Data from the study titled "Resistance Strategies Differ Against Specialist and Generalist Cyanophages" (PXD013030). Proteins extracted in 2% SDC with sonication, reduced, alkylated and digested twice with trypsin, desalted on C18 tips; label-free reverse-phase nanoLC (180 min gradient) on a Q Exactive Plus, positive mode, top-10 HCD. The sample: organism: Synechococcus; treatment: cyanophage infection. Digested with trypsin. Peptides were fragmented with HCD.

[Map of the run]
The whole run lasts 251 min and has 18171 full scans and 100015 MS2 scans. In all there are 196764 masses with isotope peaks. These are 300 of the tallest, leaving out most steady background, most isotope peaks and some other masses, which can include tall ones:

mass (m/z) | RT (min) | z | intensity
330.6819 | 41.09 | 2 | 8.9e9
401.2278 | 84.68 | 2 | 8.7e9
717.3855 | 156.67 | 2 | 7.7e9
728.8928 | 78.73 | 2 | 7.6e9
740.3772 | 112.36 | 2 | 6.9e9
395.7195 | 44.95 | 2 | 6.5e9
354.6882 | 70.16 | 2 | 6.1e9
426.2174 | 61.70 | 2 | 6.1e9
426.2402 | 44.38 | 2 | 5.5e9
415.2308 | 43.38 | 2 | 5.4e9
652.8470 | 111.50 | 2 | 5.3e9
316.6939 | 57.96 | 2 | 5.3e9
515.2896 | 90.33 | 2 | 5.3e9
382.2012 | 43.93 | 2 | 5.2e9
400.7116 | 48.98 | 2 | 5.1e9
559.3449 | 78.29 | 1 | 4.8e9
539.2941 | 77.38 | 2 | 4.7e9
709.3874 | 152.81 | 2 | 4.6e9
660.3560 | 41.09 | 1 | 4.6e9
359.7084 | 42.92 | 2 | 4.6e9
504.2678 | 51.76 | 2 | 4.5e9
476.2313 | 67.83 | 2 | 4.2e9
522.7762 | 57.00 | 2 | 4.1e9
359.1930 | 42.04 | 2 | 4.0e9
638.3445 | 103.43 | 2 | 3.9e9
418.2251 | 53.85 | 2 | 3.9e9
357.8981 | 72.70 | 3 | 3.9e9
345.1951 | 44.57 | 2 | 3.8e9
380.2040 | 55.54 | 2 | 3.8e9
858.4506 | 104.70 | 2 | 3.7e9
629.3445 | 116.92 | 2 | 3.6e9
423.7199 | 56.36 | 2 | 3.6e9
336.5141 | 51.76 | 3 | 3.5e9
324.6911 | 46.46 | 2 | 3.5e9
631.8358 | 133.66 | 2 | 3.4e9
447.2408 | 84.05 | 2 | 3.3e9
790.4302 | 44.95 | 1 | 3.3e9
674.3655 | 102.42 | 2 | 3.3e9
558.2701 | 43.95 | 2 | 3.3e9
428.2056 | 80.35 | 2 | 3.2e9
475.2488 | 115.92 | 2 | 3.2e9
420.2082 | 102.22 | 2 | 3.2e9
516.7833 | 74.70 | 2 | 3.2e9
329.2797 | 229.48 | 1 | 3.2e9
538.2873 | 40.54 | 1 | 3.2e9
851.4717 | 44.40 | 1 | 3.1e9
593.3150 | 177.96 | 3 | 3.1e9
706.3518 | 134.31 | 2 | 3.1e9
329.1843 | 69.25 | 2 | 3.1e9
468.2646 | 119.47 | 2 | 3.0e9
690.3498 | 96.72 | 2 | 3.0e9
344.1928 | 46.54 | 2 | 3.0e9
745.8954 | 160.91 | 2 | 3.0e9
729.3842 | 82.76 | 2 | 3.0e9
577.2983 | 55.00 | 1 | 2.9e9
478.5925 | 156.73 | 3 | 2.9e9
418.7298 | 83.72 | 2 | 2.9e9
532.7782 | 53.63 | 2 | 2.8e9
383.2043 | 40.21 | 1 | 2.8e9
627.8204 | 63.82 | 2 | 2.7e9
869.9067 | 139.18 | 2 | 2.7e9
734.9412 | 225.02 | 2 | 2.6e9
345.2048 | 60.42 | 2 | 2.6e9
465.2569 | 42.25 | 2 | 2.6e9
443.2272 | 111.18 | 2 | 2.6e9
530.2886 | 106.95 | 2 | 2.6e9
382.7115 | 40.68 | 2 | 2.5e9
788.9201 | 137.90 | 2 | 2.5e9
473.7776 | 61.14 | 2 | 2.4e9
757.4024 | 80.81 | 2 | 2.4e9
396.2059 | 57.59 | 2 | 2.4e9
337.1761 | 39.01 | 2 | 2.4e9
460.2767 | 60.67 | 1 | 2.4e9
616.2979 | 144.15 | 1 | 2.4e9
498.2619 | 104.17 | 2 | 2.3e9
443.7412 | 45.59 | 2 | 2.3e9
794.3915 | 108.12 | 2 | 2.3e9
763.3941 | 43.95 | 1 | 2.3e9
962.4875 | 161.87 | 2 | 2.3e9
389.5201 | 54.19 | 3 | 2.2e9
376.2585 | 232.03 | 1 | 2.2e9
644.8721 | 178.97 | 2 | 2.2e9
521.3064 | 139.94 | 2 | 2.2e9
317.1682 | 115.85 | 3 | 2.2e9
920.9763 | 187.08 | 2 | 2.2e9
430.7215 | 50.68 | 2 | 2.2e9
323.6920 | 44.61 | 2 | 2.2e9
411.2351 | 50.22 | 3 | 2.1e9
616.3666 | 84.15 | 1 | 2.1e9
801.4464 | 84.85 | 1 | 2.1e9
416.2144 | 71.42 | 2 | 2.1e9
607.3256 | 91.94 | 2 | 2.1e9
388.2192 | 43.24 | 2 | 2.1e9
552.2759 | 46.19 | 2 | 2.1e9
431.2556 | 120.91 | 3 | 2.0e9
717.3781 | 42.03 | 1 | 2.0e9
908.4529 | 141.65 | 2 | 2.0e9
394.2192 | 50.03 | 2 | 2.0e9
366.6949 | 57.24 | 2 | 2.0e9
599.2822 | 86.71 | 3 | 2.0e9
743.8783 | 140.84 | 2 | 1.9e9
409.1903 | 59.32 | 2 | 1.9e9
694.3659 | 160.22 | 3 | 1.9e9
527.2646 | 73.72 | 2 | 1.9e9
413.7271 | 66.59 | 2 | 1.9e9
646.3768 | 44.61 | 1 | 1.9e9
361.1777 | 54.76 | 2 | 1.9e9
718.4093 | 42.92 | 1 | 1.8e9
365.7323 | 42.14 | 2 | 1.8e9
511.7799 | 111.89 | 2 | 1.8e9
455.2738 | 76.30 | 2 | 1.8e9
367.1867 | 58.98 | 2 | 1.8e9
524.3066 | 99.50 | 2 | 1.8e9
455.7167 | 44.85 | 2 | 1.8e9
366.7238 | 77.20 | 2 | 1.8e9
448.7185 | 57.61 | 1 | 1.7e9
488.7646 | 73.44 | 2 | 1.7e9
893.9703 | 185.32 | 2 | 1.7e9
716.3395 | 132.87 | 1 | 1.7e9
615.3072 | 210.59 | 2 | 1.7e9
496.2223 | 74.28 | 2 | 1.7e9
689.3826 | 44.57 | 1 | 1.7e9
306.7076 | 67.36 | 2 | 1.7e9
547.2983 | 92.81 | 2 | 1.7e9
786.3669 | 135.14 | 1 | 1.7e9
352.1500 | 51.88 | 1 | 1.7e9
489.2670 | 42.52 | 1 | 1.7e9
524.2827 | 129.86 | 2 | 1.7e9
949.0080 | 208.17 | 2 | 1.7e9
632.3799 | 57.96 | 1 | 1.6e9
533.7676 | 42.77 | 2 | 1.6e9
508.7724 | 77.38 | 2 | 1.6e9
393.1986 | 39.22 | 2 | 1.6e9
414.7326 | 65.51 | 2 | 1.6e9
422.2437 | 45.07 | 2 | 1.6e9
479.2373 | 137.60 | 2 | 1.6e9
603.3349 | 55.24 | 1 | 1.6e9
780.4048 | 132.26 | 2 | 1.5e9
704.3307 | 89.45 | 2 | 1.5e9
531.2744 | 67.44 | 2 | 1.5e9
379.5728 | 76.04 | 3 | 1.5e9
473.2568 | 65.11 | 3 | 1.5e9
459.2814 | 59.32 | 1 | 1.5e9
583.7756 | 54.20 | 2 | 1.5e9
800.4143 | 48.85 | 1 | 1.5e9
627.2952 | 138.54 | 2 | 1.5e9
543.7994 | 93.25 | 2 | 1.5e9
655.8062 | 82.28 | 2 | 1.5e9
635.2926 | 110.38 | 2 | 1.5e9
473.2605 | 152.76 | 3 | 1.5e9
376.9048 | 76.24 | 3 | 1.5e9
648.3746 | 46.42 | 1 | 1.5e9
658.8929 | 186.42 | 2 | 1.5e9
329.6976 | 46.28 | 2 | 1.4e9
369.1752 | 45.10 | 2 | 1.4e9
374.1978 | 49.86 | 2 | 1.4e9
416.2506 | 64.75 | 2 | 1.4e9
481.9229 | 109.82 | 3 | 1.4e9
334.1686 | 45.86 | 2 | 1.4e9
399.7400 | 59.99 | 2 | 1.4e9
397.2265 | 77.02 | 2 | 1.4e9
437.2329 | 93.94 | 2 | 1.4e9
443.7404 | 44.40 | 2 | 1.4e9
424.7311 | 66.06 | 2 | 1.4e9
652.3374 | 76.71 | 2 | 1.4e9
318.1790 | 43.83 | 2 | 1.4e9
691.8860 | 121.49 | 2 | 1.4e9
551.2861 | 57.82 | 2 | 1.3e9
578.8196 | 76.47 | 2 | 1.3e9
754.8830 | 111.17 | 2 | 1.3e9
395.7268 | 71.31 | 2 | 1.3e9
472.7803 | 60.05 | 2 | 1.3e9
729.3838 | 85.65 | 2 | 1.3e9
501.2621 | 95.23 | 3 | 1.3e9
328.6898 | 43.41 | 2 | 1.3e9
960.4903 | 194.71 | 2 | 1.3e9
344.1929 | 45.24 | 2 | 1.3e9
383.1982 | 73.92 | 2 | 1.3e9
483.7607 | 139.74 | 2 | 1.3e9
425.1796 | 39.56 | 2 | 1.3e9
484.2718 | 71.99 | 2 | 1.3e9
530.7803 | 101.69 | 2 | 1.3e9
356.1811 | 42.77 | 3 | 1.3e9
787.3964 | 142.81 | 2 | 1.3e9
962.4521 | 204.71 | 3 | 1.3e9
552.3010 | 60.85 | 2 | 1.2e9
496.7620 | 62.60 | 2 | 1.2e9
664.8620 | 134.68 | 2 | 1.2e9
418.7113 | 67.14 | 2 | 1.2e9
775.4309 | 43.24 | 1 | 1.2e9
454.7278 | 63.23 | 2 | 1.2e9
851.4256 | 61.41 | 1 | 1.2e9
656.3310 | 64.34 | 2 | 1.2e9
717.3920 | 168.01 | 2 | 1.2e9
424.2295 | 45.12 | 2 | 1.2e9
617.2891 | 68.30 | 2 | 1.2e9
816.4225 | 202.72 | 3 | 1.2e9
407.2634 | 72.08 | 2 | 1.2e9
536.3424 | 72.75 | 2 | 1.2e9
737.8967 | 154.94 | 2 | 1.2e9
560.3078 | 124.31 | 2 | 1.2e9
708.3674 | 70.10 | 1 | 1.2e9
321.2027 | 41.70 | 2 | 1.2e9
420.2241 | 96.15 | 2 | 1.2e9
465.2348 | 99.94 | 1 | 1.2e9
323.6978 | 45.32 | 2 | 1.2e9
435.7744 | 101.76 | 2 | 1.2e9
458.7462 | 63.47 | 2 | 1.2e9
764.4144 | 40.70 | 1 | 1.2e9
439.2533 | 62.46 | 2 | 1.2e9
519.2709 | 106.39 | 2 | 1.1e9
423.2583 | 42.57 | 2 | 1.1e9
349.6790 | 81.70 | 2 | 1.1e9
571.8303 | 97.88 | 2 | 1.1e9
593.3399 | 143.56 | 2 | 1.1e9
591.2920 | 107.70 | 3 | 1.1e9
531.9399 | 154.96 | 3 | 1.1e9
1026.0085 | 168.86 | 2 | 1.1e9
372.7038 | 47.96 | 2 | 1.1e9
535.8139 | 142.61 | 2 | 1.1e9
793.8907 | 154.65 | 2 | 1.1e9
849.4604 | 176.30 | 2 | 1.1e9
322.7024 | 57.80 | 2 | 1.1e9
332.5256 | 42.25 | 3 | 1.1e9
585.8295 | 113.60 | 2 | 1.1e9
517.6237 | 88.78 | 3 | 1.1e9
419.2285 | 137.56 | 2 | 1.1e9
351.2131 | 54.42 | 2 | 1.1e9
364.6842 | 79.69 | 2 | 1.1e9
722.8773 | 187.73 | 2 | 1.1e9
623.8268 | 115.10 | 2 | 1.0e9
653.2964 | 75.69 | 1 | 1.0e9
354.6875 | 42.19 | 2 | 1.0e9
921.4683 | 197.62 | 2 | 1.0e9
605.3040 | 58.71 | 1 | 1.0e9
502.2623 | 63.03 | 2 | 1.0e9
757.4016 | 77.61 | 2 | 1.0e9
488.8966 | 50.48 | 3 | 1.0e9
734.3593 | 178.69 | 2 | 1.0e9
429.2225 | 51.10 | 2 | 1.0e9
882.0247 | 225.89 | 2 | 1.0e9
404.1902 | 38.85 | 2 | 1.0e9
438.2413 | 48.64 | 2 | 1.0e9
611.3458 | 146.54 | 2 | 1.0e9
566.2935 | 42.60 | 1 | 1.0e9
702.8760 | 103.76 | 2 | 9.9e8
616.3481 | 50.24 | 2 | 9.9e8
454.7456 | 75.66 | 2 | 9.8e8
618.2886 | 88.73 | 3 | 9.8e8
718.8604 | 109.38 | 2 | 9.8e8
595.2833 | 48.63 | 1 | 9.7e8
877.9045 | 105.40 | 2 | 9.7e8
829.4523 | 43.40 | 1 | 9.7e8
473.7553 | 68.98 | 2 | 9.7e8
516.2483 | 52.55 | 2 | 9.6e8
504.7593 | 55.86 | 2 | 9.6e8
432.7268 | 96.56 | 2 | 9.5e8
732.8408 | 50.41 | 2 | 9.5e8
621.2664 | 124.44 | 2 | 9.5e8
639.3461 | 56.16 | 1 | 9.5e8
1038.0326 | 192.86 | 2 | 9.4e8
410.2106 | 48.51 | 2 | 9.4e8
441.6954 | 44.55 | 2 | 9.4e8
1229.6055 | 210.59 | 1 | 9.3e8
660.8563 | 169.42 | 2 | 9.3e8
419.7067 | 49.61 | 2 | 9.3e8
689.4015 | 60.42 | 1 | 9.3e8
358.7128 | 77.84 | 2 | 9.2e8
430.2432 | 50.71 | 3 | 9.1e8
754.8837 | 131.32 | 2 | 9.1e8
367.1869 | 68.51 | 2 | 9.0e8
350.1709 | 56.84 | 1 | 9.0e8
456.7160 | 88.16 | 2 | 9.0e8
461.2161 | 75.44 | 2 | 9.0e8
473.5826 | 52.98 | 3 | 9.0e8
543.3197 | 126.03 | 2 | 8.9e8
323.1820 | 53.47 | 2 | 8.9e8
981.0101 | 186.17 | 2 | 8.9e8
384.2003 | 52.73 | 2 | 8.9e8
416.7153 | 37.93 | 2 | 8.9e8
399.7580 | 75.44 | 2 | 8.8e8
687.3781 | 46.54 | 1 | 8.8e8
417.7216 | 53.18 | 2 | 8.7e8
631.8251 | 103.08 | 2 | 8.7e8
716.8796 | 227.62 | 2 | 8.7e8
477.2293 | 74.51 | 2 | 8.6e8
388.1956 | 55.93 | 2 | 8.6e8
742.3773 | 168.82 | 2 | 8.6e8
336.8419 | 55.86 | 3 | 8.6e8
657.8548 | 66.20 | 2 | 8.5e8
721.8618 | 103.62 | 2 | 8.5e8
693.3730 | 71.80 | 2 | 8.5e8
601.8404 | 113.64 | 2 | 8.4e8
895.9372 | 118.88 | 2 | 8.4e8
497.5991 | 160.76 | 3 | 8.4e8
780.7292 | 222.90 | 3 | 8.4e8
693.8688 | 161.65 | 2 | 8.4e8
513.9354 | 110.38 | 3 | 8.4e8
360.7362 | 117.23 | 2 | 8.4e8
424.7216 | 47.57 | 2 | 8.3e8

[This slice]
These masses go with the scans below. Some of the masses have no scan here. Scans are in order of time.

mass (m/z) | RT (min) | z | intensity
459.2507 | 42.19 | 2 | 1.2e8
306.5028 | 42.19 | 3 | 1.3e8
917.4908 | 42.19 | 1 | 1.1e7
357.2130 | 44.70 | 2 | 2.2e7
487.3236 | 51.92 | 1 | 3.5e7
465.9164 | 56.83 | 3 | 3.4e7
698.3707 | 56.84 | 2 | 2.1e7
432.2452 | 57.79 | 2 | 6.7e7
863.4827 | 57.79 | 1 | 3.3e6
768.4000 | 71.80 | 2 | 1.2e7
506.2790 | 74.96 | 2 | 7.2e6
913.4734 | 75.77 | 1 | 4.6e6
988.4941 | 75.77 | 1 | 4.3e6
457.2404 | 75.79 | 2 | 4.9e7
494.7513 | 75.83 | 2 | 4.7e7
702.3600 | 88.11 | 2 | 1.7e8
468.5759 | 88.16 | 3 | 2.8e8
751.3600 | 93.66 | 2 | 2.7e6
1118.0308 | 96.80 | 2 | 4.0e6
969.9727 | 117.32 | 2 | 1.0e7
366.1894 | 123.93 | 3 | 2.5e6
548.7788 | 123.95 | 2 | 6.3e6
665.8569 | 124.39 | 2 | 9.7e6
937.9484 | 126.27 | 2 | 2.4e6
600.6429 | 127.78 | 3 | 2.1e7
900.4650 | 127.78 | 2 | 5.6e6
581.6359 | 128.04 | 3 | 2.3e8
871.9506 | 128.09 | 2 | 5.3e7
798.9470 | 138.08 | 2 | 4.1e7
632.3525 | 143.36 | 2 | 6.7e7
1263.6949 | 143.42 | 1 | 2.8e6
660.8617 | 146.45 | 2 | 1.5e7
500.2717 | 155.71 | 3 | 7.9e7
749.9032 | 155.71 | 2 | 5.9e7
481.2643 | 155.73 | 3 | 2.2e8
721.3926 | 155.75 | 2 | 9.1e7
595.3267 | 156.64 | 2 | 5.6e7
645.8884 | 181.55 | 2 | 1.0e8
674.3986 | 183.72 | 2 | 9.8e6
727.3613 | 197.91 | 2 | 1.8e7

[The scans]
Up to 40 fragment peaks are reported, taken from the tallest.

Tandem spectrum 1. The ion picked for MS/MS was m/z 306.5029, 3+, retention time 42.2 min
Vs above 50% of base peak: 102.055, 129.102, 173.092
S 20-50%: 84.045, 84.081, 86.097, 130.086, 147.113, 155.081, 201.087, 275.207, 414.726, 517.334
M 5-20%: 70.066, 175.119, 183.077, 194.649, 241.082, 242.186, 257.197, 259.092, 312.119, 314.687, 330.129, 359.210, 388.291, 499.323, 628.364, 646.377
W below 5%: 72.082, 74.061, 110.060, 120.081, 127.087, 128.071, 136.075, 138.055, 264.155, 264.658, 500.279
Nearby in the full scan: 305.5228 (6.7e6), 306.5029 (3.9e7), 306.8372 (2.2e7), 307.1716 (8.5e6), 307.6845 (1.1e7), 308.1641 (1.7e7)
Rank 1: AEAET(+27.99)KIK
Conf.: highly likely, 90%
Explained peaks:
y1++: 74.061
imm E-H2O: 84.045
imm K-NH3: 84.081
imm L/I: 86.097
imm E: 102.055
y1-H2O: 129.102
y1-NH3: 130.086
y1: 147.113
a2: 173.092
b2-H2O: 183.077
y3++: 194.649
b2: 201.087
int ET(+27.99)-H2O: 241.082
y2-H2O: 242.186
int ET(+27.99): 259.092
int EAE-H2O: 312.119
y5-H2O++: 314.687
int EAE: 330.129
y6++: 359.210
y3: 388.291
y7-H2O++: 414.726
y4-H2O: 499.323
y4: 517.334
y5-H2O: 628.364
y5: 646.377

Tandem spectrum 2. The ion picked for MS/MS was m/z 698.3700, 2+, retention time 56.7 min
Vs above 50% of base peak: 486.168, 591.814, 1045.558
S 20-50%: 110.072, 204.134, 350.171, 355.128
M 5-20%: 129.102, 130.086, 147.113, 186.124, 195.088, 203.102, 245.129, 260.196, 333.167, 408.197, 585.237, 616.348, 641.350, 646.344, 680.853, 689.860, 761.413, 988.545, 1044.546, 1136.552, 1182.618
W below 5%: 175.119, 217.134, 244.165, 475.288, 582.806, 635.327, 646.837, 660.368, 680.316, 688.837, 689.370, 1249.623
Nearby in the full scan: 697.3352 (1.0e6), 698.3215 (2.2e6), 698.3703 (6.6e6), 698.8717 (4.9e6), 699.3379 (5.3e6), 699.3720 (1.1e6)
Rank 1: NVHGGGLTGQSGAIK
Conf.: almost certain, 99%
Explained peaks:
imm H: 110.072
y1-H2O: 129.102
y1-NH3: 130.086
y1: 147.113
a2: 186.124
int HG: 195.088
y2: 260.196
b3-H2O: 333.167
b4: 408.197
y5: 475.288
y13-H2O++: 582.806
y13++: 591.814
b7: 635.327
y14++: 641.350
y7: 660.368
prec-H2O++: 689.370
prec-NH3++: 689.860
y8: 761.413
y11: 988.545
y12: 1045.558
b13: 1136.552
y13: 1182.618
b14: 1249.623

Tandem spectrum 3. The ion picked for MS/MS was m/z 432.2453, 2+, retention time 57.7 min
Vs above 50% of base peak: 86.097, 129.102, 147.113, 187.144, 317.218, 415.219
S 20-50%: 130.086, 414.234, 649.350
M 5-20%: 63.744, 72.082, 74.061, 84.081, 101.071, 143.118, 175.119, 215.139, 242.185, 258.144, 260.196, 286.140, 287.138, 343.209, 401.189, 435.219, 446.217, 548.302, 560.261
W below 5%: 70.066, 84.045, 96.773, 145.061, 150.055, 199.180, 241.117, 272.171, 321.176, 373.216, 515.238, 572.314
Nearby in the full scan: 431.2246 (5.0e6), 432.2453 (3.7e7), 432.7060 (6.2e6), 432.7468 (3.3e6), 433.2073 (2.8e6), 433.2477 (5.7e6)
Rank 1: TLTLNSSK
Conf.: almost certain, 99%
Explained peaks:
a1: 74.061
imm K-NH3: 84.081
imm L/I: 86.097
y1-H2O: 129.102
y1-NH3: 130.086
y1: 147.113
a2: 187.144
b2: 215.139
y3: 321.176
y4: 435.219
y5: 548.302
y6: 649.350

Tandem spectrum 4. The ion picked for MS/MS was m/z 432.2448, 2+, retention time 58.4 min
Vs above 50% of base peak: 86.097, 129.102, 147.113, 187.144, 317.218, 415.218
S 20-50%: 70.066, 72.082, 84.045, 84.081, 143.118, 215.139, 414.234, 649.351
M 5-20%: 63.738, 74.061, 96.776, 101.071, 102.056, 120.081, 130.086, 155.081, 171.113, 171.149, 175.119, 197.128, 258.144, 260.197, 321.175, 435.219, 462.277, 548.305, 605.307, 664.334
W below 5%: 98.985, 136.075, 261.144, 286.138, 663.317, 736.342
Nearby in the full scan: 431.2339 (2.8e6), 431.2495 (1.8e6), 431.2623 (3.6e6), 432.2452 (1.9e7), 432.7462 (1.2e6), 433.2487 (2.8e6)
The same precursor as scan 3. Shared peaks include that scan's b2, y1, y3, y4, y5 and y6.
Rank 1: TLTLNSSK
Conf.: almost certain, 99%
Explained peaks:
a1: 74.061
imm K-NH3: 84.081
imm L/I: 86.097
y1-H2O: 129.102
y1-NH3: 130.086
y1: 147.113
a2: 187.144
b2-H2O: 197.128
b2: 215.139
y3: 321.175
y4: 435.219
y5: 548.305
y6: 649.351

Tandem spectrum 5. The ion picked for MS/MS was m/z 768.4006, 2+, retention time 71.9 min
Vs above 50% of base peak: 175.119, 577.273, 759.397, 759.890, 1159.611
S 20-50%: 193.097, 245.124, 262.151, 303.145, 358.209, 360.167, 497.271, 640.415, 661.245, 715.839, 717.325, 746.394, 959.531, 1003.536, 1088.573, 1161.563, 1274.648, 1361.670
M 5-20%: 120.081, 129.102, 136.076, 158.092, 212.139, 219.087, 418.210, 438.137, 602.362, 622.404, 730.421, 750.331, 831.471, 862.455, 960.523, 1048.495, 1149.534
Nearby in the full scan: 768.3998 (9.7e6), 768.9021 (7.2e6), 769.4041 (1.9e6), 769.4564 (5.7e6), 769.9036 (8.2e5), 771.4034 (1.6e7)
Rank 1: (+57.02)-YRAEQTQGGLISR
Conf.: more likely than not, 65%
Explained peaks:
imm Y: 136.076
y1-NH3: 158.092
y1: 175.119
a1: 193.097
y2-NH3: 245.124
y2: 262.151
y3-NH3: 358.209
b2-NH3: 360.167
b4: 577.273
y6: 602.362
y7: 730.421
prec-H2O++: 759.397
prec-NH3++: 759.890
y8: 831.471
y9: 959.531
y10: 1088.573
y11: 1159.611
b10: 1161.563
b11: 1274.648
b12: 1361.670

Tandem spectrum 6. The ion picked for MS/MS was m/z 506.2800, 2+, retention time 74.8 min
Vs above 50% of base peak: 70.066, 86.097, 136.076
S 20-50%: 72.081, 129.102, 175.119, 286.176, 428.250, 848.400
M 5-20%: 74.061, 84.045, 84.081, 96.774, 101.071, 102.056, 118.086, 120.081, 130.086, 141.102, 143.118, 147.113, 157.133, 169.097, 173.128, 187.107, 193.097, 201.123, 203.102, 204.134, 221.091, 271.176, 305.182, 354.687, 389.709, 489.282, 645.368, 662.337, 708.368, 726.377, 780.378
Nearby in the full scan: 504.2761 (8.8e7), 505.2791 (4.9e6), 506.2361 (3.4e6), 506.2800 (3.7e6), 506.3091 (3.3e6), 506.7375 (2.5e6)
Rank 1: not identified

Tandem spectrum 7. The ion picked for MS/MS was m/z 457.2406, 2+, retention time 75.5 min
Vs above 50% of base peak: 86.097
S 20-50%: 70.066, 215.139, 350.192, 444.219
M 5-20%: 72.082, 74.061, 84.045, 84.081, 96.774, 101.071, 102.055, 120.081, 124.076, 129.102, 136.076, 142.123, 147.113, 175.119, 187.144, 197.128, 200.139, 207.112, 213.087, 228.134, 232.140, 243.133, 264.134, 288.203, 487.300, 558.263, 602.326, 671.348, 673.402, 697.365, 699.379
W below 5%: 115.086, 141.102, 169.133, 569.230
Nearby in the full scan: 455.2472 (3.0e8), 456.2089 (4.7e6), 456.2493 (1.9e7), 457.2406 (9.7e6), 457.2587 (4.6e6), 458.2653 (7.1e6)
Rank 1: ELLNPDGR
Conf.: almost certain, 99%
Explained peaks:
imm P: 70.066
imm E-H2O: 84.045
imm L/I: 86.097
a1: 102.055
y1: 175.119
int LN-CO: 200.139
int PD: 213.087
a2: 215.139
int LN: 228.134
y2: 232.140
b2: 243.133
y4: 444.219
y5: 558.263
y6: 671.348

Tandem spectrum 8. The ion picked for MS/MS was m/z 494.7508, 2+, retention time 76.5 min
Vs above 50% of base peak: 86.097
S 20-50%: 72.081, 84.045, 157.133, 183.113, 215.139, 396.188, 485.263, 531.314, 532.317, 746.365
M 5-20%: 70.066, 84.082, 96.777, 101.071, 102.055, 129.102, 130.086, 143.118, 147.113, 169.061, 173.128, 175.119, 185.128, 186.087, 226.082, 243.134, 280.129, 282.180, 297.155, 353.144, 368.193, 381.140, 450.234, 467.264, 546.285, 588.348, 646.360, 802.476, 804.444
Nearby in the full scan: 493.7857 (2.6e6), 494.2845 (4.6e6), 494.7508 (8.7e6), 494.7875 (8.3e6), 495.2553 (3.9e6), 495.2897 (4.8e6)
Rank 1: LEAELEER
Conf.: highly likely, 90%
Explained peaks:
imm E-H2O: 84.045
imm L/I: 86.097
imm E: 102.055
y1: 175.119
a2: 215.139
b2: 243.134
y4: 546.285
y6: 746.365

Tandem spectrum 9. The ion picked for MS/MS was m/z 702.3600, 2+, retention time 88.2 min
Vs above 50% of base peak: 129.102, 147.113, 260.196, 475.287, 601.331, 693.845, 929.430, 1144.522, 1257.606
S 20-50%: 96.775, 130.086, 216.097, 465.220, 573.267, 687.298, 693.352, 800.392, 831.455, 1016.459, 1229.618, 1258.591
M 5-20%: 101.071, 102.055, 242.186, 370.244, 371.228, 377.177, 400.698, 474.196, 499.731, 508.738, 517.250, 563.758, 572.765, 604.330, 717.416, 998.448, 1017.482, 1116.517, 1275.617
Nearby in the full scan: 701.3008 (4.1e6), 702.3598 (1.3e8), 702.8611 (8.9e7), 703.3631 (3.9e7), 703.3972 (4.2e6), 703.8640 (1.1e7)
Rank 1: SDRDVNLESQLK
Conf.: almost certain, 99%
Explained peaks:
imm Q: 101.071
imm E: 102.055
y1-H2O: 129.102
y1-NH3: 130.086
y1: 147.113
int SQ: 216.097
y2-H2O: 242.186
y2: 260.196
y3-H2O: 370.244
y3-NH3: 371.228
b7++: 400.698
b8++: 465.220
b4: 474.196
y4: 475.287
b9-H2O++: 499.731
b9++: 508.738
b10-H2O++: 563.758
b10++: 572.765
b5: 573.267
y10++: 601.331
y5: 604.330
b6: 687.298
prec-H2O++: 693.352
prec-NH3++: 693.845
y6: 717.416
b7: 800.392
y7: 831.455
b8: 929.430
b9-H2O: 998.448
b9: 1016.459
b10: 1144.522
a11: 1229.618
b11: 1257.606

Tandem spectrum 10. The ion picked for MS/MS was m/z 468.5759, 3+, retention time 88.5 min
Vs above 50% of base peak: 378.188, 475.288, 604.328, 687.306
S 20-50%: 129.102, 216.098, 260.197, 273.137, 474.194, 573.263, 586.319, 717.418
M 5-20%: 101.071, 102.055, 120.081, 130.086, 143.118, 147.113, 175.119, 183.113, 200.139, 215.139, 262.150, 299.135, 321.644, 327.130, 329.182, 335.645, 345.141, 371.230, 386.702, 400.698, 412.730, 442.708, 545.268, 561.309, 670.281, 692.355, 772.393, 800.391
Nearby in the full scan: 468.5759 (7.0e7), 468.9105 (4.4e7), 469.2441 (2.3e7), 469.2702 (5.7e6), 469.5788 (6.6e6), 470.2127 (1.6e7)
Same neutral mass as scan 9, at another charge and at about the same time. Shared peaks include that scan's b6, b7, b7++, y1, y2, y4, y5 and y6.
Rank 1: SDRDVNLESQLK
Conf.: almost certain, 99%
Explained peaks:
imm Q: 101.071
imm E: 102.055
y1-H2O: 129.102
y1-NH3: 130.086
y1: 147.113
int SQ: 216.098
y2: 260.197
int ESQ-H2O: 327.130
int SQL: 329.182
b6-NH3++: 335.645
int ESQ: 345.141
y3-NH3: 371.230
b7++: 400.698
b4: 474.194
y4: 475.288
a5: 545.268
b5: 573.263
y5-H2O: 586.319
y5: 604.328
b6-NH3: 670.281
b6: 687.306
y6: 717.418
a7: 772.393
b7: 800.391

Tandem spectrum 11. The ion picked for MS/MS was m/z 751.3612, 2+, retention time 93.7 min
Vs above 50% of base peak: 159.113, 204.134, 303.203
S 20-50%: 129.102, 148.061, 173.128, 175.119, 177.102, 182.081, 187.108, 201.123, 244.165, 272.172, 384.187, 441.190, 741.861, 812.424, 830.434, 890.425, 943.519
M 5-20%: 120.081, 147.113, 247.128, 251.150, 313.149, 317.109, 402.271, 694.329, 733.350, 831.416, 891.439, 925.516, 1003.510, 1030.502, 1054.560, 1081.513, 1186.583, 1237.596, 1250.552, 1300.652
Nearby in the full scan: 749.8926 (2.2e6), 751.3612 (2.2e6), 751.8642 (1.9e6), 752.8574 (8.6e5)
Rank 1: SVESVNSHIQSSVE
Conf.: more likely than not, 70%
Explained peaks:
y1: 148.061
a2: 159.113
b2: 187.108
y2: 247.128
b10: 1081.513
y11: 1186.583
b12-H2O: 1237.596

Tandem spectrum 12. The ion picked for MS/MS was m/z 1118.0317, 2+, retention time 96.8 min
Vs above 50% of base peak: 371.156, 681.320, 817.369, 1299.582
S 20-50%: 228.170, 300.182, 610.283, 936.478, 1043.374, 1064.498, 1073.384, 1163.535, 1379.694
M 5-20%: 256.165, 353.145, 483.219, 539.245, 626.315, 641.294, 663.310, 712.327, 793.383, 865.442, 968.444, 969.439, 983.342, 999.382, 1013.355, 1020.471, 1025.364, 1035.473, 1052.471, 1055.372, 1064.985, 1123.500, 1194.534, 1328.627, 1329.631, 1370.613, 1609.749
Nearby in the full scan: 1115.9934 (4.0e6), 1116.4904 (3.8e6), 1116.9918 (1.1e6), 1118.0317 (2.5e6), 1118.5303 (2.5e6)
Rank 1: (+57.02)-VVPGSEPAAAPQEQPAANSEAAS
Conf.: less likely, 35%
Explained peaks:
a2: 228.170
b2: 256.165
int PGSE: 371.156
int PQEQ: 483.219
int PGSEPA: 539.245
b6: 626.315
y9: 817.369
b9: 865.442
b10: 936.478
y13: 1299.582
y14: 1370.613
y17: 1609.749

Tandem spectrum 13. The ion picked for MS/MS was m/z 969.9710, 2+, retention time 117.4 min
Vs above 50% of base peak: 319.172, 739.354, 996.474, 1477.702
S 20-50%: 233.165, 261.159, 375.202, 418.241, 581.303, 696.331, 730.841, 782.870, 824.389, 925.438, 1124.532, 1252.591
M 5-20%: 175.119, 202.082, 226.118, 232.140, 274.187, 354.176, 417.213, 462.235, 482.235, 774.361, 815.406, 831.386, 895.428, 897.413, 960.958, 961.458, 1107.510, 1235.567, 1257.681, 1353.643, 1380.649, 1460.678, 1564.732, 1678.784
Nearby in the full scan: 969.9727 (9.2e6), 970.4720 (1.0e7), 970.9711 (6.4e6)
Rank 1: IFNSPQQQATQDYVSGR
Conf.: almost certain, 99%
Explained peaks:
y1: 175.119
int NS: 202.082
int PQ: 226.118
y2: 232.140
a2: 233.165
b2: 261.159
y3: 319.172
int PQQ: 354.176
b3: 375.202
y4: 418.241
b4: 462.235
int PQQQ: 482.235
y5: 581.303
y6: 696.331
y13-NH3++: 730.841
y13++: 739.354
y14-NH3++: 774.361
y14++: 782.870
b7: 815.406
y7: 824.389
y15-NH3++: 831.386
y8: 925.438
prec-H2O++: 960.958
prec-NH3++: 961.458
y9: 996.474
y10-NH3: 1107.510
y10: 1124.532
y11-NH3: 1235.567
y11: 1252.591
y12: 1380.649
y13-NH3: 1460.678
y13: 1477.702
y14: 1564.732
y15: 1678.784

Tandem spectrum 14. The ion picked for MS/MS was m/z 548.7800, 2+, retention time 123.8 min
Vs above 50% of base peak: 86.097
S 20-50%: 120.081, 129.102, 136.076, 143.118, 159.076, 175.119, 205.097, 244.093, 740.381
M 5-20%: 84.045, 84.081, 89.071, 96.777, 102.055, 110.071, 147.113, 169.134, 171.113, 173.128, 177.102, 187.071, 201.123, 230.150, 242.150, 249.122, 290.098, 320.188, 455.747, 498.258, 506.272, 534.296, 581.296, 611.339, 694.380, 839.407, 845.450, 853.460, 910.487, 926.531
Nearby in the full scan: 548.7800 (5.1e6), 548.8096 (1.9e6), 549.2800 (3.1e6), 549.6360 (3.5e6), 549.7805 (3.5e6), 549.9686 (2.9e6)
Rank 1: DAGLEIWHR
Conf.: almost certain, 99%
Explained peaks:
imm E-H2O: 84.045
imm L/I: 86.097
imm E: 102.055
imm H: 110.071
int GL-CO: 143.118
a2: 159.076
int GL: 171.113
y1: 175.119
b2: 187.071
int AGL: 242.150
b3: 244.093
y7++: 455.747
y3: 498.258
b6-H2O: 581.296
y4: 611.339
y5: 740.381
y6: 853.460
y7: 910.487

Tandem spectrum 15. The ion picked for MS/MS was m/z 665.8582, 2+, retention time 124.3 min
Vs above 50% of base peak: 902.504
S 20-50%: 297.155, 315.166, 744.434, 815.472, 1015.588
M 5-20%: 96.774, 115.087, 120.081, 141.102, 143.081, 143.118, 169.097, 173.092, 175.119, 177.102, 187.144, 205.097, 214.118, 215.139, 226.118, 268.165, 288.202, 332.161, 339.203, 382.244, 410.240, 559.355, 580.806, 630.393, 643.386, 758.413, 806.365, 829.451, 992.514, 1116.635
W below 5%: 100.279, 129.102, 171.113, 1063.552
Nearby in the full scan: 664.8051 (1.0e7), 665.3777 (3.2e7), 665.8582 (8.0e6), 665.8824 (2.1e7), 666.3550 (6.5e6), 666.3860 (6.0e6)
Rank 1: VAPAYADGLAGVAR
Conf.: almost certain, 99%
Explained peaks:
a2: 143.118
b2: 171.113
y1: 175.119
b3: 268.165
b4: 339.203
y12++: 580.806
y7: 643.386
y8: 758.413
y9: 829.451
y10: 992.514
y11: 1063.552

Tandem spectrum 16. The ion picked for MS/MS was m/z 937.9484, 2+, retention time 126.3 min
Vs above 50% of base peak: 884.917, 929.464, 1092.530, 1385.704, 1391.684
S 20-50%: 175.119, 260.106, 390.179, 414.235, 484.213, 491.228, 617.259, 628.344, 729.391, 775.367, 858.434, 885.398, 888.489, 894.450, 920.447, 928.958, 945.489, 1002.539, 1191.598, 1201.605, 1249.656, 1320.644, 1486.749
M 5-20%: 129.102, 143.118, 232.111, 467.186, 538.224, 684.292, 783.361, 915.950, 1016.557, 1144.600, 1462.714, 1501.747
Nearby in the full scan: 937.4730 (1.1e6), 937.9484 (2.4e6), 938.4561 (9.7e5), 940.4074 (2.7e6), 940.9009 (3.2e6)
Rank 1: SPNNAAEVYAETPQLDR
Conf.: almost certain, 99%
Explained peaks:
y1: 175.119
b5-NH3: 467.186
b5: 484.213
b6-NH3: 538.224
y5: 628.344
b7: 684.292
y6: 729.391
b8: 783.361
y7: 858.434
y8: 929.464
y9: 1092.530
y10: 1191.598
y11: 1320.644
y12: 1391.684
y13: 1462.714

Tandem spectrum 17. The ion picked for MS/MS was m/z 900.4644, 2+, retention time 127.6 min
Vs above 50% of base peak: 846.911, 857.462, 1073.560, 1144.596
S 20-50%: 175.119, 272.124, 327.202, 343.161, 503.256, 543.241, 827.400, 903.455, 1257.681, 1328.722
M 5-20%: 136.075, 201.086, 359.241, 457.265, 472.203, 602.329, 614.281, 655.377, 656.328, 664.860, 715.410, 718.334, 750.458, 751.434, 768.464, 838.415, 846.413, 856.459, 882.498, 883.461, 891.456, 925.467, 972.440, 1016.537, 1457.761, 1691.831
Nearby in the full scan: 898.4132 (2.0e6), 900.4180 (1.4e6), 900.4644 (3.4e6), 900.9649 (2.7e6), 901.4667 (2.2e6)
Rank 1: AEAAEAIAGLK(+57.02)EDDAIR
Conf.: more likely than not, 80%
Explained peaks:
y1: 175.119
b2: 201.086
b3: 272.124
b4: 343.161
y3: 359.241
b5: 472.203
b6: 543.241
b7: 656.328
y12++: 664.860
y6: 718.334
prec-H2O++: 891.456
y7: 903.455
y8: 1016.537
y9: 1073.560
y10: 1144.596
y11: 1257.681
y12: 1328.722
y13: 1457.761

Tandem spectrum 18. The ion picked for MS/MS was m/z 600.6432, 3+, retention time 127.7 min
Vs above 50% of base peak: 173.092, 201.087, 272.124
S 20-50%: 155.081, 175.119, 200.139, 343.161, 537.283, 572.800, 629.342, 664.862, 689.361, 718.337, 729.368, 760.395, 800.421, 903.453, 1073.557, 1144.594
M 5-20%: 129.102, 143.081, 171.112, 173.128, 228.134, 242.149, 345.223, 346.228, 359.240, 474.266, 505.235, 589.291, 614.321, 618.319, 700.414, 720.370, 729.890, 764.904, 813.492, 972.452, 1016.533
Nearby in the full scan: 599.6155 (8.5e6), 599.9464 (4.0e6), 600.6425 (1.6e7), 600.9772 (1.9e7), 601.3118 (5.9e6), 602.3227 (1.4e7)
Rank 1: AEAAEAIAGLK(+57.02)EDDAIR
Conf.: highly likely, 90%
Explained peaks:
int AA: 143.081
int GL: 171.112
a2: 173.092
y1: 175.119
b2: 201.087
int IAG: 242.149
b3: 272.124
b4: 343.161
y3: 359.240
y4: 474.266
y9++: 537.283
y10++: 572.800
y5: 589.291
y11++: 629.342
y12++: 664.862
y6: 718.337
y14++: 764.904
y15++: 800.421
y7: 903.453
y8: 1016.533
y9: 1073.557
y10: 1144.594

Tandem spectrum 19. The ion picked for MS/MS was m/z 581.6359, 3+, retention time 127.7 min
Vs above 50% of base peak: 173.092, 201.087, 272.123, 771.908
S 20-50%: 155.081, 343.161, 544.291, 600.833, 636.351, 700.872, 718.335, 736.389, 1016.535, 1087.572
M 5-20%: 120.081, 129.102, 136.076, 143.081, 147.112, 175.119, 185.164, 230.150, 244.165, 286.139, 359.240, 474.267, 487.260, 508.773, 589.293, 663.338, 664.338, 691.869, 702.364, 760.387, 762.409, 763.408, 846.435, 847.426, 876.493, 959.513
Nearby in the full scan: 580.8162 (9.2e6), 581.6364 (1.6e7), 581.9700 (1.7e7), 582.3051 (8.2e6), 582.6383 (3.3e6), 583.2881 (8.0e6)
Against scan 18, this peptide measures about 57.02 Da lighter. Recurring here: scan 18's b2, b3, b4, y1, y3, y4, y5 and y6. Shifted by that mass, divided by the ion's charge: that scan's y7 to 846.435, y8 to 959.513, y9 to 1016.535, y9++ to 508.773, y10 to 1087.572.
Rank 1: AEAAEAIAGLKEDDAIR
Conf.: almost certain, 99%
Explained peaks:
int AA: 143.081
a2: 173.092
y1: 175.119
b2: 201.087
b3: 272.123
b4: 343.161
y3: 359.240
y4: 474.267
y9++: 508.773
y10++: 544.291
y5: 589.293
y11++: 600.833
y12++: 636.351
y13-H2O++: 691.869
y13++: 700.872
y6: 718.335
y14++: 736.389
y15++: 771.908
y7: 846.435
y8: 959.513
y9: 1016.535
y10: 1087.572

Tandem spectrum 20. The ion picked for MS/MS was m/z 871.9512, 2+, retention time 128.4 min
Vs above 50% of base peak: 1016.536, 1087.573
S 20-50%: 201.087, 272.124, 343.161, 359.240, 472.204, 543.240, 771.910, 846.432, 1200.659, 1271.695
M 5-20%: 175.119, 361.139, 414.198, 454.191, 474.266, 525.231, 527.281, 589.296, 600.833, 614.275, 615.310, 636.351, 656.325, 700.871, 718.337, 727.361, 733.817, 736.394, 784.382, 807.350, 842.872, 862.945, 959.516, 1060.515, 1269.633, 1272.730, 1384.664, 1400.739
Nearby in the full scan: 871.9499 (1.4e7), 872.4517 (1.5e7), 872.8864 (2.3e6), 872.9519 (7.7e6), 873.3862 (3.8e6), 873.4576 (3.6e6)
Same neutral mass as scan 19, at another charge. The peaks in common include scan 19's y8, y9, y10, y11++, y12++, y13++, y14++ and y15++.
Rank 1: AEAAEAIAGLKEDDAIR
Conf.: almost certain, 99%
Explained peaks:
y1: 175.119
b2: 201.087
b3: 272.124
b4: 343.161
y3: 359.240
b5-H2O: 454.191
b5: 472.204
y4: 474.266
b6-H2O: 525.231
b6: 543.240
y5: 589.296
y11++: 600.833
y12++: 636.351
b7: 656.325
y13++: 700.871
y6: 718.337
b8: 727.361
y14++: 736.394
y15++: 771.910
b9: 784.382
y7: 846.432
prec-H2O++: 862.945
y8: 959.516
y9: 1016.536
y10: 1087.573
y11: 1200.659
b13: 1269.633
y12: 1271.695
b14: 1384.664
y13: 1400.739

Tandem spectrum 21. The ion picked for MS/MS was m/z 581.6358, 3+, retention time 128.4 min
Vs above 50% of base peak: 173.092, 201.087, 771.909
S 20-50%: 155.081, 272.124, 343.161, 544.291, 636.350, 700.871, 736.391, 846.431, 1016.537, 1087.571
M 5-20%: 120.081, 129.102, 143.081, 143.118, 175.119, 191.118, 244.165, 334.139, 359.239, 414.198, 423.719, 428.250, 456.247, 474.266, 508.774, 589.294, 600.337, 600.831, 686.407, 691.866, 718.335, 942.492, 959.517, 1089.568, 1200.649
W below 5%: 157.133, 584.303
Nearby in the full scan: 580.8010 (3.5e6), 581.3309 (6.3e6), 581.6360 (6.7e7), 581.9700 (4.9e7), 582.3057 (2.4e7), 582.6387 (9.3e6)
Same precursor as scan 19. Recurring here: that scan's y9++, y10, y10++, y11++, y12++, y13++, y14++ and y15++.
Rank 1: AEAAEAIAGLKEDDAIR
Conf.: almost certain, 99%
Explained peaks:
int AA: 143.081
a2: 173.092
y1: 175.119
b2: 201.087
b3: 272.124
b4: 343.161
y3: 359.239
y7++: 423.719
int GLKE: 428.250
y4: 474.266
y9++: 508.774
y10++: 544.291
y5: 589.294
y11++: 600.831
y12++: 636.350
y13-H2O++: 691.866
y13++: 700.871
y6: 718.335
y14++: 736.391
y15++: 771.909
y7: 846.431
y8-NH3: 942.492
y8: 959.517
y9: 1016.537
y10: 1087.571
y11: 1200.649

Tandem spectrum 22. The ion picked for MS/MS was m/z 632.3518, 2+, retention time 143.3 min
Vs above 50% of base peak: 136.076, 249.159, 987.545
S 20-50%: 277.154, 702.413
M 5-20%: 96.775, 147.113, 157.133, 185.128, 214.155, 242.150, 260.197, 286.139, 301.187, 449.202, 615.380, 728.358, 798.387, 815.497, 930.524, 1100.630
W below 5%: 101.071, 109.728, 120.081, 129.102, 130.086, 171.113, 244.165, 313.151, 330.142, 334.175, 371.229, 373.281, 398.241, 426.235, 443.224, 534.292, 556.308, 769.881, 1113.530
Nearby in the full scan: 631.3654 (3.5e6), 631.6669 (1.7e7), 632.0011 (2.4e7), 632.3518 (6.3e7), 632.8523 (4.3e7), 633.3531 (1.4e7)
Rank 1: YLGDLSGGQILK
Conf.: almost certain, 99%
Explained peaks:
imm Q: 101.071
y1-H2O: 129.102
y1-NH3: 130.086
imm Y: 136.076
y1: 147.113
int LG: 171.113
int QI-CO: 214.155
int QI: 242.150
a2: 249.159
y2: 260.197
b2: 277.154
int LGD: 286.139
int SGGQ: 330.142
b3: 334.175
y3: 373.281
b4: 449.202
y6: 615.380
y7: 702.413
y8: 815.497
y9: 930.524
y10: 987.545
y11: 1100.630

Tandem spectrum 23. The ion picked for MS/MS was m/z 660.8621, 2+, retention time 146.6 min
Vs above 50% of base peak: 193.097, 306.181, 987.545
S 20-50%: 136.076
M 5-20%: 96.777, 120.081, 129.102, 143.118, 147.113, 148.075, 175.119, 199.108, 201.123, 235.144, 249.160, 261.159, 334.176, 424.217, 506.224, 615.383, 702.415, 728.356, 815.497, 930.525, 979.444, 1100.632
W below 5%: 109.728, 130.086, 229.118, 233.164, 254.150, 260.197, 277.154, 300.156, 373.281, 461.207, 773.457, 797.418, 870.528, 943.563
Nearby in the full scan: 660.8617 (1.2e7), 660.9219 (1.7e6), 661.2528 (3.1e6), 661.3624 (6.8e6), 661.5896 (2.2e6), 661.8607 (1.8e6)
Relative to scan 22, this peptide measures about 57.02 Da heavier. Recurring here: that scan's y2, y3, y6, y7, y8, y9, y10 and y11. Moved by the same mass: that scan's b2 to 334.176, b4 to 506.224.
Rank 1: (+57.02)-YLGDLSGGQILK
Conf.: highly likely, 85%
Explained peaks:
y1-H2O: 129.102
y1-NH3: 130.086
imm Y: 136.076
y1: 147.113
a1: 193.097
int LS: 201.123
int DL: 229.118
y2: 260.197
a2: 306.181
b2: 334.176
y3: 373.281
b4: 506.224
y6: 615.383
y7: 702.415
y8: 815.497
y9: 930.525
y10: 987.545
y11: 1100.632

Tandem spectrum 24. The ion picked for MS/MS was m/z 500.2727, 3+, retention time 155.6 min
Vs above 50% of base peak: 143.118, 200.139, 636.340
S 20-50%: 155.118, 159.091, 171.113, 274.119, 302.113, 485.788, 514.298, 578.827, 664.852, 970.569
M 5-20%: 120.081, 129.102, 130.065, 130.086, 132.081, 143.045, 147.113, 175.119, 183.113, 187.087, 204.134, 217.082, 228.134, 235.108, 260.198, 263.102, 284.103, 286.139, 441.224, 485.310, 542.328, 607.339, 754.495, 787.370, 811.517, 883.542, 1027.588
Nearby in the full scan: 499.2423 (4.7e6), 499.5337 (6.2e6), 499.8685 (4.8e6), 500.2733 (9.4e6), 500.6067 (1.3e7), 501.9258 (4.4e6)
Rank 1: (+57.02)-GLDWSELRPQLK
Conf.: about even, 45%
Runners-up: GLD(+57.02)WSELRPQLK (less likely, 10%); GLDWSE(+57.02)LRPQLK (less likely, 10%)
Too few site-determining ions to place the modification firmly.
Explained peaks for the first candidate:
y1-H2O: 129.102
y1-NH3: 130.086
y1: 147.113
imm W: 159.091
a2: 200.139
int SE: 217.082
b2: 228.134
y2: 260.198
int WS: 274.119
int DW: 302.113
y4: 485.310
y8++: 485.788
y9++: 578.827
y10++: 636.340
y6: 754.495
y7: 883.542
y8: 970.569

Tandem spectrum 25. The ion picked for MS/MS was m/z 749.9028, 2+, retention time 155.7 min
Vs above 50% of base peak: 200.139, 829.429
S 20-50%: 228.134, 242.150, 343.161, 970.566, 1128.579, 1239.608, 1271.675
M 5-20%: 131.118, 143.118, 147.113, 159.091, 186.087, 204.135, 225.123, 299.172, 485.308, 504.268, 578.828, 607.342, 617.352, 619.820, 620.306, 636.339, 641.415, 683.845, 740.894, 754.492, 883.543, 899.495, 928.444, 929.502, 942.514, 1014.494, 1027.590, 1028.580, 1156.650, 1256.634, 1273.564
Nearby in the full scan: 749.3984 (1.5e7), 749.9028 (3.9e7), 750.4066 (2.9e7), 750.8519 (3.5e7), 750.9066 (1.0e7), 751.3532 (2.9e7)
Rank 1: (+57.02)-GLDWSELRPQLK
Conf.: more likely than not, 65%
Explained peaks:
y1: 147.113
imm W: 159.091
a2: 200.139
b2: 228.134
int QL: 242.150
b3: 343.161
y4: 485.308
y9++: 578.828
b10++: 620.306
y10++: 636.339
y5: 641.415
prec-H2O++: 740.894
y6: 754.492
y7: 883.543
y8: 970.566
b8: 1014.494
y9: 1156.650
b10: 1239.608
y10: 1271.675

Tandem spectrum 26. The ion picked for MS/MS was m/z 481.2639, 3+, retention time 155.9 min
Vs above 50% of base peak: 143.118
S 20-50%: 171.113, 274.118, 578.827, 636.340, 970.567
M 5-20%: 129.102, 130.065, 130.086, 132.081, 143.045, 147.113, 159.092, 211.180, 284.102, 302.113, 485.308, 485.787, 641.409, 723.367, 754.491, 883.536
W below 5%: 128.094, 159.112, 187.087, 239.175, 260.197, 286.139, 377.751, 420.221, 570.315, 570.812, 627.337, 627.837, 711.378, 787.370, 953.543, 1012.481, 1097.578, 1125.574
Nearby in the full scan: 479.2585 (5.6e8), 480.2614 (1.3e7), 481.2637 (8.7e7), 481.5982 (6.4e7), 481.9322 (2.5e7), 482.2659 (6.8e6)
Rank 1: GLDWSELRPQLK
Conf.: almost certain, 99%
Explained peaks:
y1-H2O: 129.102
y1-NH3: 130.086
a2: 143.118
y1: 147.113
imm W: 159.092
b2: 171.113
y2: 260.197
int WS: 274.118
b3: 286.139
int DW: 302.113
y6++: 377.751
y4: 485.308
y8++: 485.787
y9-NH3++: 570.315
y9-NH3++ 13C: 570.812
y9++: 578.827
y10-H2O++: 627.337
y10-H2O++ 13C: 627.837
y10++: 636.340
y5: 641.409
y6: 754.491
y7: 883.536
y8-NH3: 953.543
y8: 970.567

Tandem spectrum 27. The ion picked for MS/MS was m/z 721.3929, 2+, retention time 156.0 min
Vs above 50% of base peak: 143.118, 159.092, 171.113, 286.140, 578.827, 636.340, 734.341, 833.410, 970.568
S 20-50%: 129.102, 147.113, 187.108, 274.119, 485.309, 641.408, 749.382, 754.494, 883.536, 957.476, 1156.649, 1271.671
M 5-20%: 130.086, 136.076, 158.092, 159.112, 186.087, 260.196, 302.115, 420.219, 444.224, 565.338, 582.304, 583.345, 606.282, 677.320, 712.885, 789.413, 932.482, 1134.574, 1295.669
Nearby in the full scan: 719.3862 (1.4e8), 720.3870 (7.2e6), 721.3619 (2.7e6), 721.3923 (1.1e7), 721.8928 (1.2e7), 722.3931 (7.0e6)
Same neutral mass as scan 26, at another charge and at about the same time. The peaks in common include that scan's y2, y4, y5, y6, y7, y8, y9++ and y10++.
Rank 1: GLDWSELRPQLK
Conf.: almost certain, 99%
Explained peaks:
y1-H2O: 129.102
y1-NH3: 130.086
a2: 143.118
y1: 147.113
imm W: 159.092
b2: 171.113
y2: 260.196
int WS: 274.119
b3: 286.140
int DW: 302.115
y4: 485.309
y9++: 578.827
y10++: 636.340
y5: 641.408
prec-NH3++: 712.885
y6: 754.494
y7: 883.536
b8: 957.476
y8: 970.568
y9: 1156.649
y10: 1271.671
b11: 1295.669

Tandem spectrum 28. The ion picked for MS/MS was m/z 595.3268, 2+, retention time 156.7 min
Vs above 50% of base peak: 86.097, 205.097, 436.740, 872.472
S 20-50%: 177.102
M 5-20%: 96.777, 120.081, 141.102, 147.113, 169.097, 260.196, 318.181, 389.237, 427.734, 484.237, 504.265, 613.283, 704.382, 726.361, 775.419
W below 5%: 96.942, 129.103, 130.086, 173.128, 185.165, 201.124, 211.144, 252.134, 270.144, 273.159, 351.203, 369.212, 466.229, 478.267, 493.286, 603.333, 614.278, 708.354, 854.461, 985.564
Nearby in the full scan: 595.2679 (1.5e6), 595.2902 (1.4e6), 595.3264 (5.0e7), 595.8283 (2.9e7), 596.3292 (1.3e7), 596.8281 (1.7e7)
Rank 1: GFLPATVDELK
Conf.: almost certain, 99%
Explained peaks:
imm L/I: 86.097
imm F: 120.081
y1-H2O: 129.103
y1-NH3: 130.086
int PA-CO: 141.102
y1: 147.113
int PA: 169.097
int TV-CO: 173.128
a2: 177.102
int TV: 201.124
b2: 205.097
int LP: 211.144
int PAT-H2O: 252.134
y2: 260.196
int PAT: 270.144
b3: 318.181
int PATV: 369.212
y3: 389.237
y8-H2O++: 427.734
y8++: 436.740
int PATVD: 484.237
y9++: 493.286
y4: 504.265
y5: 603.333
int PATVDE: 613.283
y6: 704.382
y7: 775.419
y8-H2O: 854.461
y8: 872.472
y9: 985.564

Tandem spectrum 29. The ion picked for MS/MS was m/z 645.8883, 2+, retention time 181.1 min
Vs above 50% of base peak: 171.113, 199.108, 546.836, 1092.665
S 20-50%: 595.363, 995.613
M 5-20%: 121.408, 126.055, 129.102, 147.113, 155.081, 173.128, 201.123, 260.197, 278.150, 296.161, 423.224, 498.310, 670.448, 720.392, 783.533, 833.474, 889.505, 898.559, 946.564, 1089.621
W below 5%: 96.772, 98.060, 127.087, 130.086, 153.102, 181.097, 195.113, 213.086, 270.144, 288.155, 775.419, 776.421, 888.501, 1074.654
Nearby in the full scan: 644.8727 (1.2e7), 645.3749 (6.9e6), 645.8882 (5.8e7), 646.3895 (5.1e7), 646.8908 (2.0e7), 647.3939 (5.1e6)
Rank 1: TPPPDLPSLLLK
Conf.: almost certain, 99%
Explained peaks:
y1-H2O: 129.102
y1-NH3: 130.086
y1: 147.113
a2: 171.113
int SL-CO: 173.128
b2-H2O: 181.097
int PP: 195.113
b2: 199.108
int SL: 201.123
int PD: 213.086
y2: 260.197
b3-H2O: 278.150
b3: 296.161
int PPDL: 423.224
y9++: 498.310
y10++: 546.836
y11++: 595.363
y6: 670.448
y7: 783.533
y8: 898.559
y9: 995.613
y10-H2O: 1074.654
y10: 1092.665

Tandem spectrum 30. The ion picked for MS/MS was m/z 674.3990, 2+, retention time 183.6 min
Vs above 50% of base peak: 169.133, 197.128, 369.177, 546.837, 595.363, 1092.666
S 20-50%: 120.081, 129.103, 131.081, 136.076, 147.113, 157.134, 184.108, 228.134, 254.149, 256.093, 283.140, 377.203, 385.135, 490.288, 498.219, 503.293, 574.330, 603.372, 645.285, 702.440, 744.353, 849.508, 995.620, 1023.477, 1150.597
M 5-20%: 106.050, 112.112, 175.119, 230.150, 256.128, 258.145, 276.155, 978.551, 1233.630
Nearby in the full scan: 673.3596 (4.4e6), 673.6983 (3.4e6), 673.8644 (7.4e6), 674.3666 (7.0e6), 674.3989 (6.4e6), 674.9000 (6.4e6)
Rank 1: (+57.02)-TPPPDLPSLLLK
Conf.: less likely, 30%
Explained peaks:
y1-H2O: 129.103
a1: 131.081
y1: 147.113
a2: 228.134
b2: 256.128
y10++: 546.837
y11++: 595.363
y9: 995.620
y10: 1092.666

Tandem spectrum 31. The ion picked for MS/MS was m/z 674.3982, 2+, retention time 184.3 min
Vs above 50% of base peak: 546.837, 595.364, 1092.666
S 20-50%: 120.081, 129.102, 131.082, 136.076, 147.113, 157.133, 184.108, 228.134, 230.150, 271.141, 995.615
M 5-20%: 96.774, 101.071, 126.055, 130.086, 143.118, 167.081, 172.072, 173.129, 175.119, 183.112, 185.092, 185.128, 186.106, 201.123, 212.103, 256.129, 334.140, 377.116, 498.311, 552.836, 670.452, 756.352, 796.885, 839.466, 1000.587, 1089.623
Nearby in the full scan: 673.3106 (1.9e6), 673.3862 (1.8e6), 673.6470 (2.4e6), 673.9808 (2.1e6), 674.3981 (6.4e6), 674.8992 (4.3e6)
Rank 1: (+57.02)-TPPPDLPSLLLK
Conf.: less likely, 30%
Explained peaks:
y1-H2O: 129.102
y1-NH3: 130.086
a1: 131.082
y1: 147.113
int PS-H2O: 167.081
int SL-CO: 173.129
int SL-H2O: 183.112
int PS: 185.092
int SL: 201.123
a2: 228.134
b2: 256.129
y9++: 498.311
y10++: 546.837
y11++: 595.364
y6: 670.452
y9: 995.615
y10: 1092.666

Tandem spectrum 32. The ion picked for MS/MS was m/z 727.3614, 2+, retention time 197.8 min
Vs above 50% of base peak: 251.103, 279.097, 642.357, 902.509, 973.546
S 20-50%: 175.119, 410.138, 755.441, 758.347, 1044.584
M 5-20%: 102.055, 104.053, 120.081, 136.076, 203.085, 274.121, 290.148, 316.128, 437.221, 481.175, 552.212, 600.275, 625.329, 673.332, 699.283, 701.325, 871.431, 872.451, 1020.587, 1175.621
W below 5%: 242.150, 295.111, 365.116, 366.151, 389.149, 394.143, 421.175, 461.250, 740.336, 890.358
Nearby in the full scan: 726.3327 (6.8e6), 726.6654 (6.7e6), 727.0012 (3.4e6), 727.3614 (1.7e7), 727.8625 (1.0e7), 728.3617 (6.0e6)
Rank 1: DYMAAFLPQIER
Conf.: almost certain, 99%
Explained peaks:
imm E: 102.055
imm M: 104.053
imm F: 120.081
imm Y: 136.076
y1: 175.119
int MA: 203.085
a2: 251.103
int MAA: 274.121
b2: 279.097
int YM: 295.111
int YMA: 366.151
b3: 410.138
b4: 481.175
b5: 552.212
y5-NH3: 625.329
y5: 642.357
b6: 699.283
y6: 755.441
y7: 902.509
y8: 973.546
y9: 1044.584
y10: 1175.621
Another precursor seems to contribute: AGISAGDC(+57.02)ASLSSEIGTYFDR, charge 3, m/z 726.33; its peaks: b3 242.150, y2 290.148, y4 600.275, y5 701.325, y6 758.347, y7 871.431

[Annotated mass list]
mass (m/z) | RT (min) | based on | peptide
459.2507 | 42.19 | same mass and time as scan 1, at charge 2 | AEAET(+27.99)KIK
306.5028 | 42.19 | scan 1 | AEAET(+27.99)KIK
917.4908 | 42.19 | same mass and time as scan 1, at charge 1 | AEAET(+27.99)KIK
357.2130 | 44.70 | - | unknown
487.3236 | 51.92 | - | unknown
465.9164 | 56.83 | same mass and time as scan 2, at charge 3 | NVHGGGLTGQSGAIK
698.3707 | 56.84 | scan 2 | NVHGGGLTGQSGAIK
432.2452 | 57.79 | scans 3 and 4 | TLTLNSSK
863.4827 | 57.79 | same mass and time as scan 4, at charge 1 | TLTLNSSK
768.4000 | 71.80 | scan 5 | (+57.02)-YRAEQTQGGLISR (uncertain)
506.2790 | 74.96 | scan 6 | unknown
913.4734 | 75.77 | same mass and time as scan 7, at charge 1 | ELLNPDGR
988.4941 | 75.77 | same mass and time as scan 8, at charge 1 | LEAELEER
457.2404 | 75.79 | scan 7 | ELLNPDGR
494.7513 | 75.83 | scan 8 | LEAELEER
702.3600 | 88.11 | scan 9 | SDRDVNLESQLK
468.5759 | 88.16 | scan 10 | SDRDVNLESQLK
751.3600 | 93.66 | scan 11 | SVESVNSHIQSSVE (uncertain)
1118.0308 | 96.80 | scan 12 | (+57.02)-VVPGSEPAAAPQEQPAANSEAAS (only a guess)
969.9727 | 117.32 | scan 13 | IFNSPQQQATQDYVSGR
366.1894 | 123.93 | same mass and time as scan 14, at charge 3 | DAGLEIWHR
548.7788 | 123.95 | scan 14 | DAGLEIWHR
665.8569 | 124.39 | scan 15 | VAPAYADGLAGVAR
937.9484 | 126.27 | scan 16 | SPNNAAEVYAETPQLDR
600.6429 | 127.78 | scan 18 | AEAAEAIAGLK(+57.02)EDDAIR
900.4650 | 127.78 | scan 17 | AEAAEAIAGLK(+57.02)EDDAIR (uncertain)
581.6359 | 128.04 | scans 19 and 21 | AEAAEAIAGLKEDDAIR
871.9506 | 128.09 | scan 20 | AEAAEAIAGLKEDDAIR
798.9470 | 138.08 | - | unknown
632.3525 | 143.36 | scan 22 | YLGDLSGGQILK
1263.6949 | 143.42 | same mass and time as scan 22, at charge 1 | YLGDLSGGQILK
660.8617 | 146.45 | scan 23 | (+57.02)-YLGDLSGGQILK
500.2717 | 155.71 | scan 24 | (+57.02)-GLDWSELRPQLK (only a guess)
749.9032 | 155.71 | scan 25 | (+57.02)-GLDWSELRPQLK (uncertain)
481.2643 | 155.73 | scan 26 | GLDWSELRPQLK
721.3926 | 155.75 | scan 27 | GLDWSELRPQLK
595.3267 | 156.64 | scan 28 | GFLPATVDELK
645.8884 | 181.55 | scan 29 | TPPPDLPSLLLK
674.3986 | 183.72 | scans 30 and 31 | (+57.02)-TPPPDLPSLLLK (only a guess)
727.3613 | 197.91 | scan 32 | DYMAAFLPQIER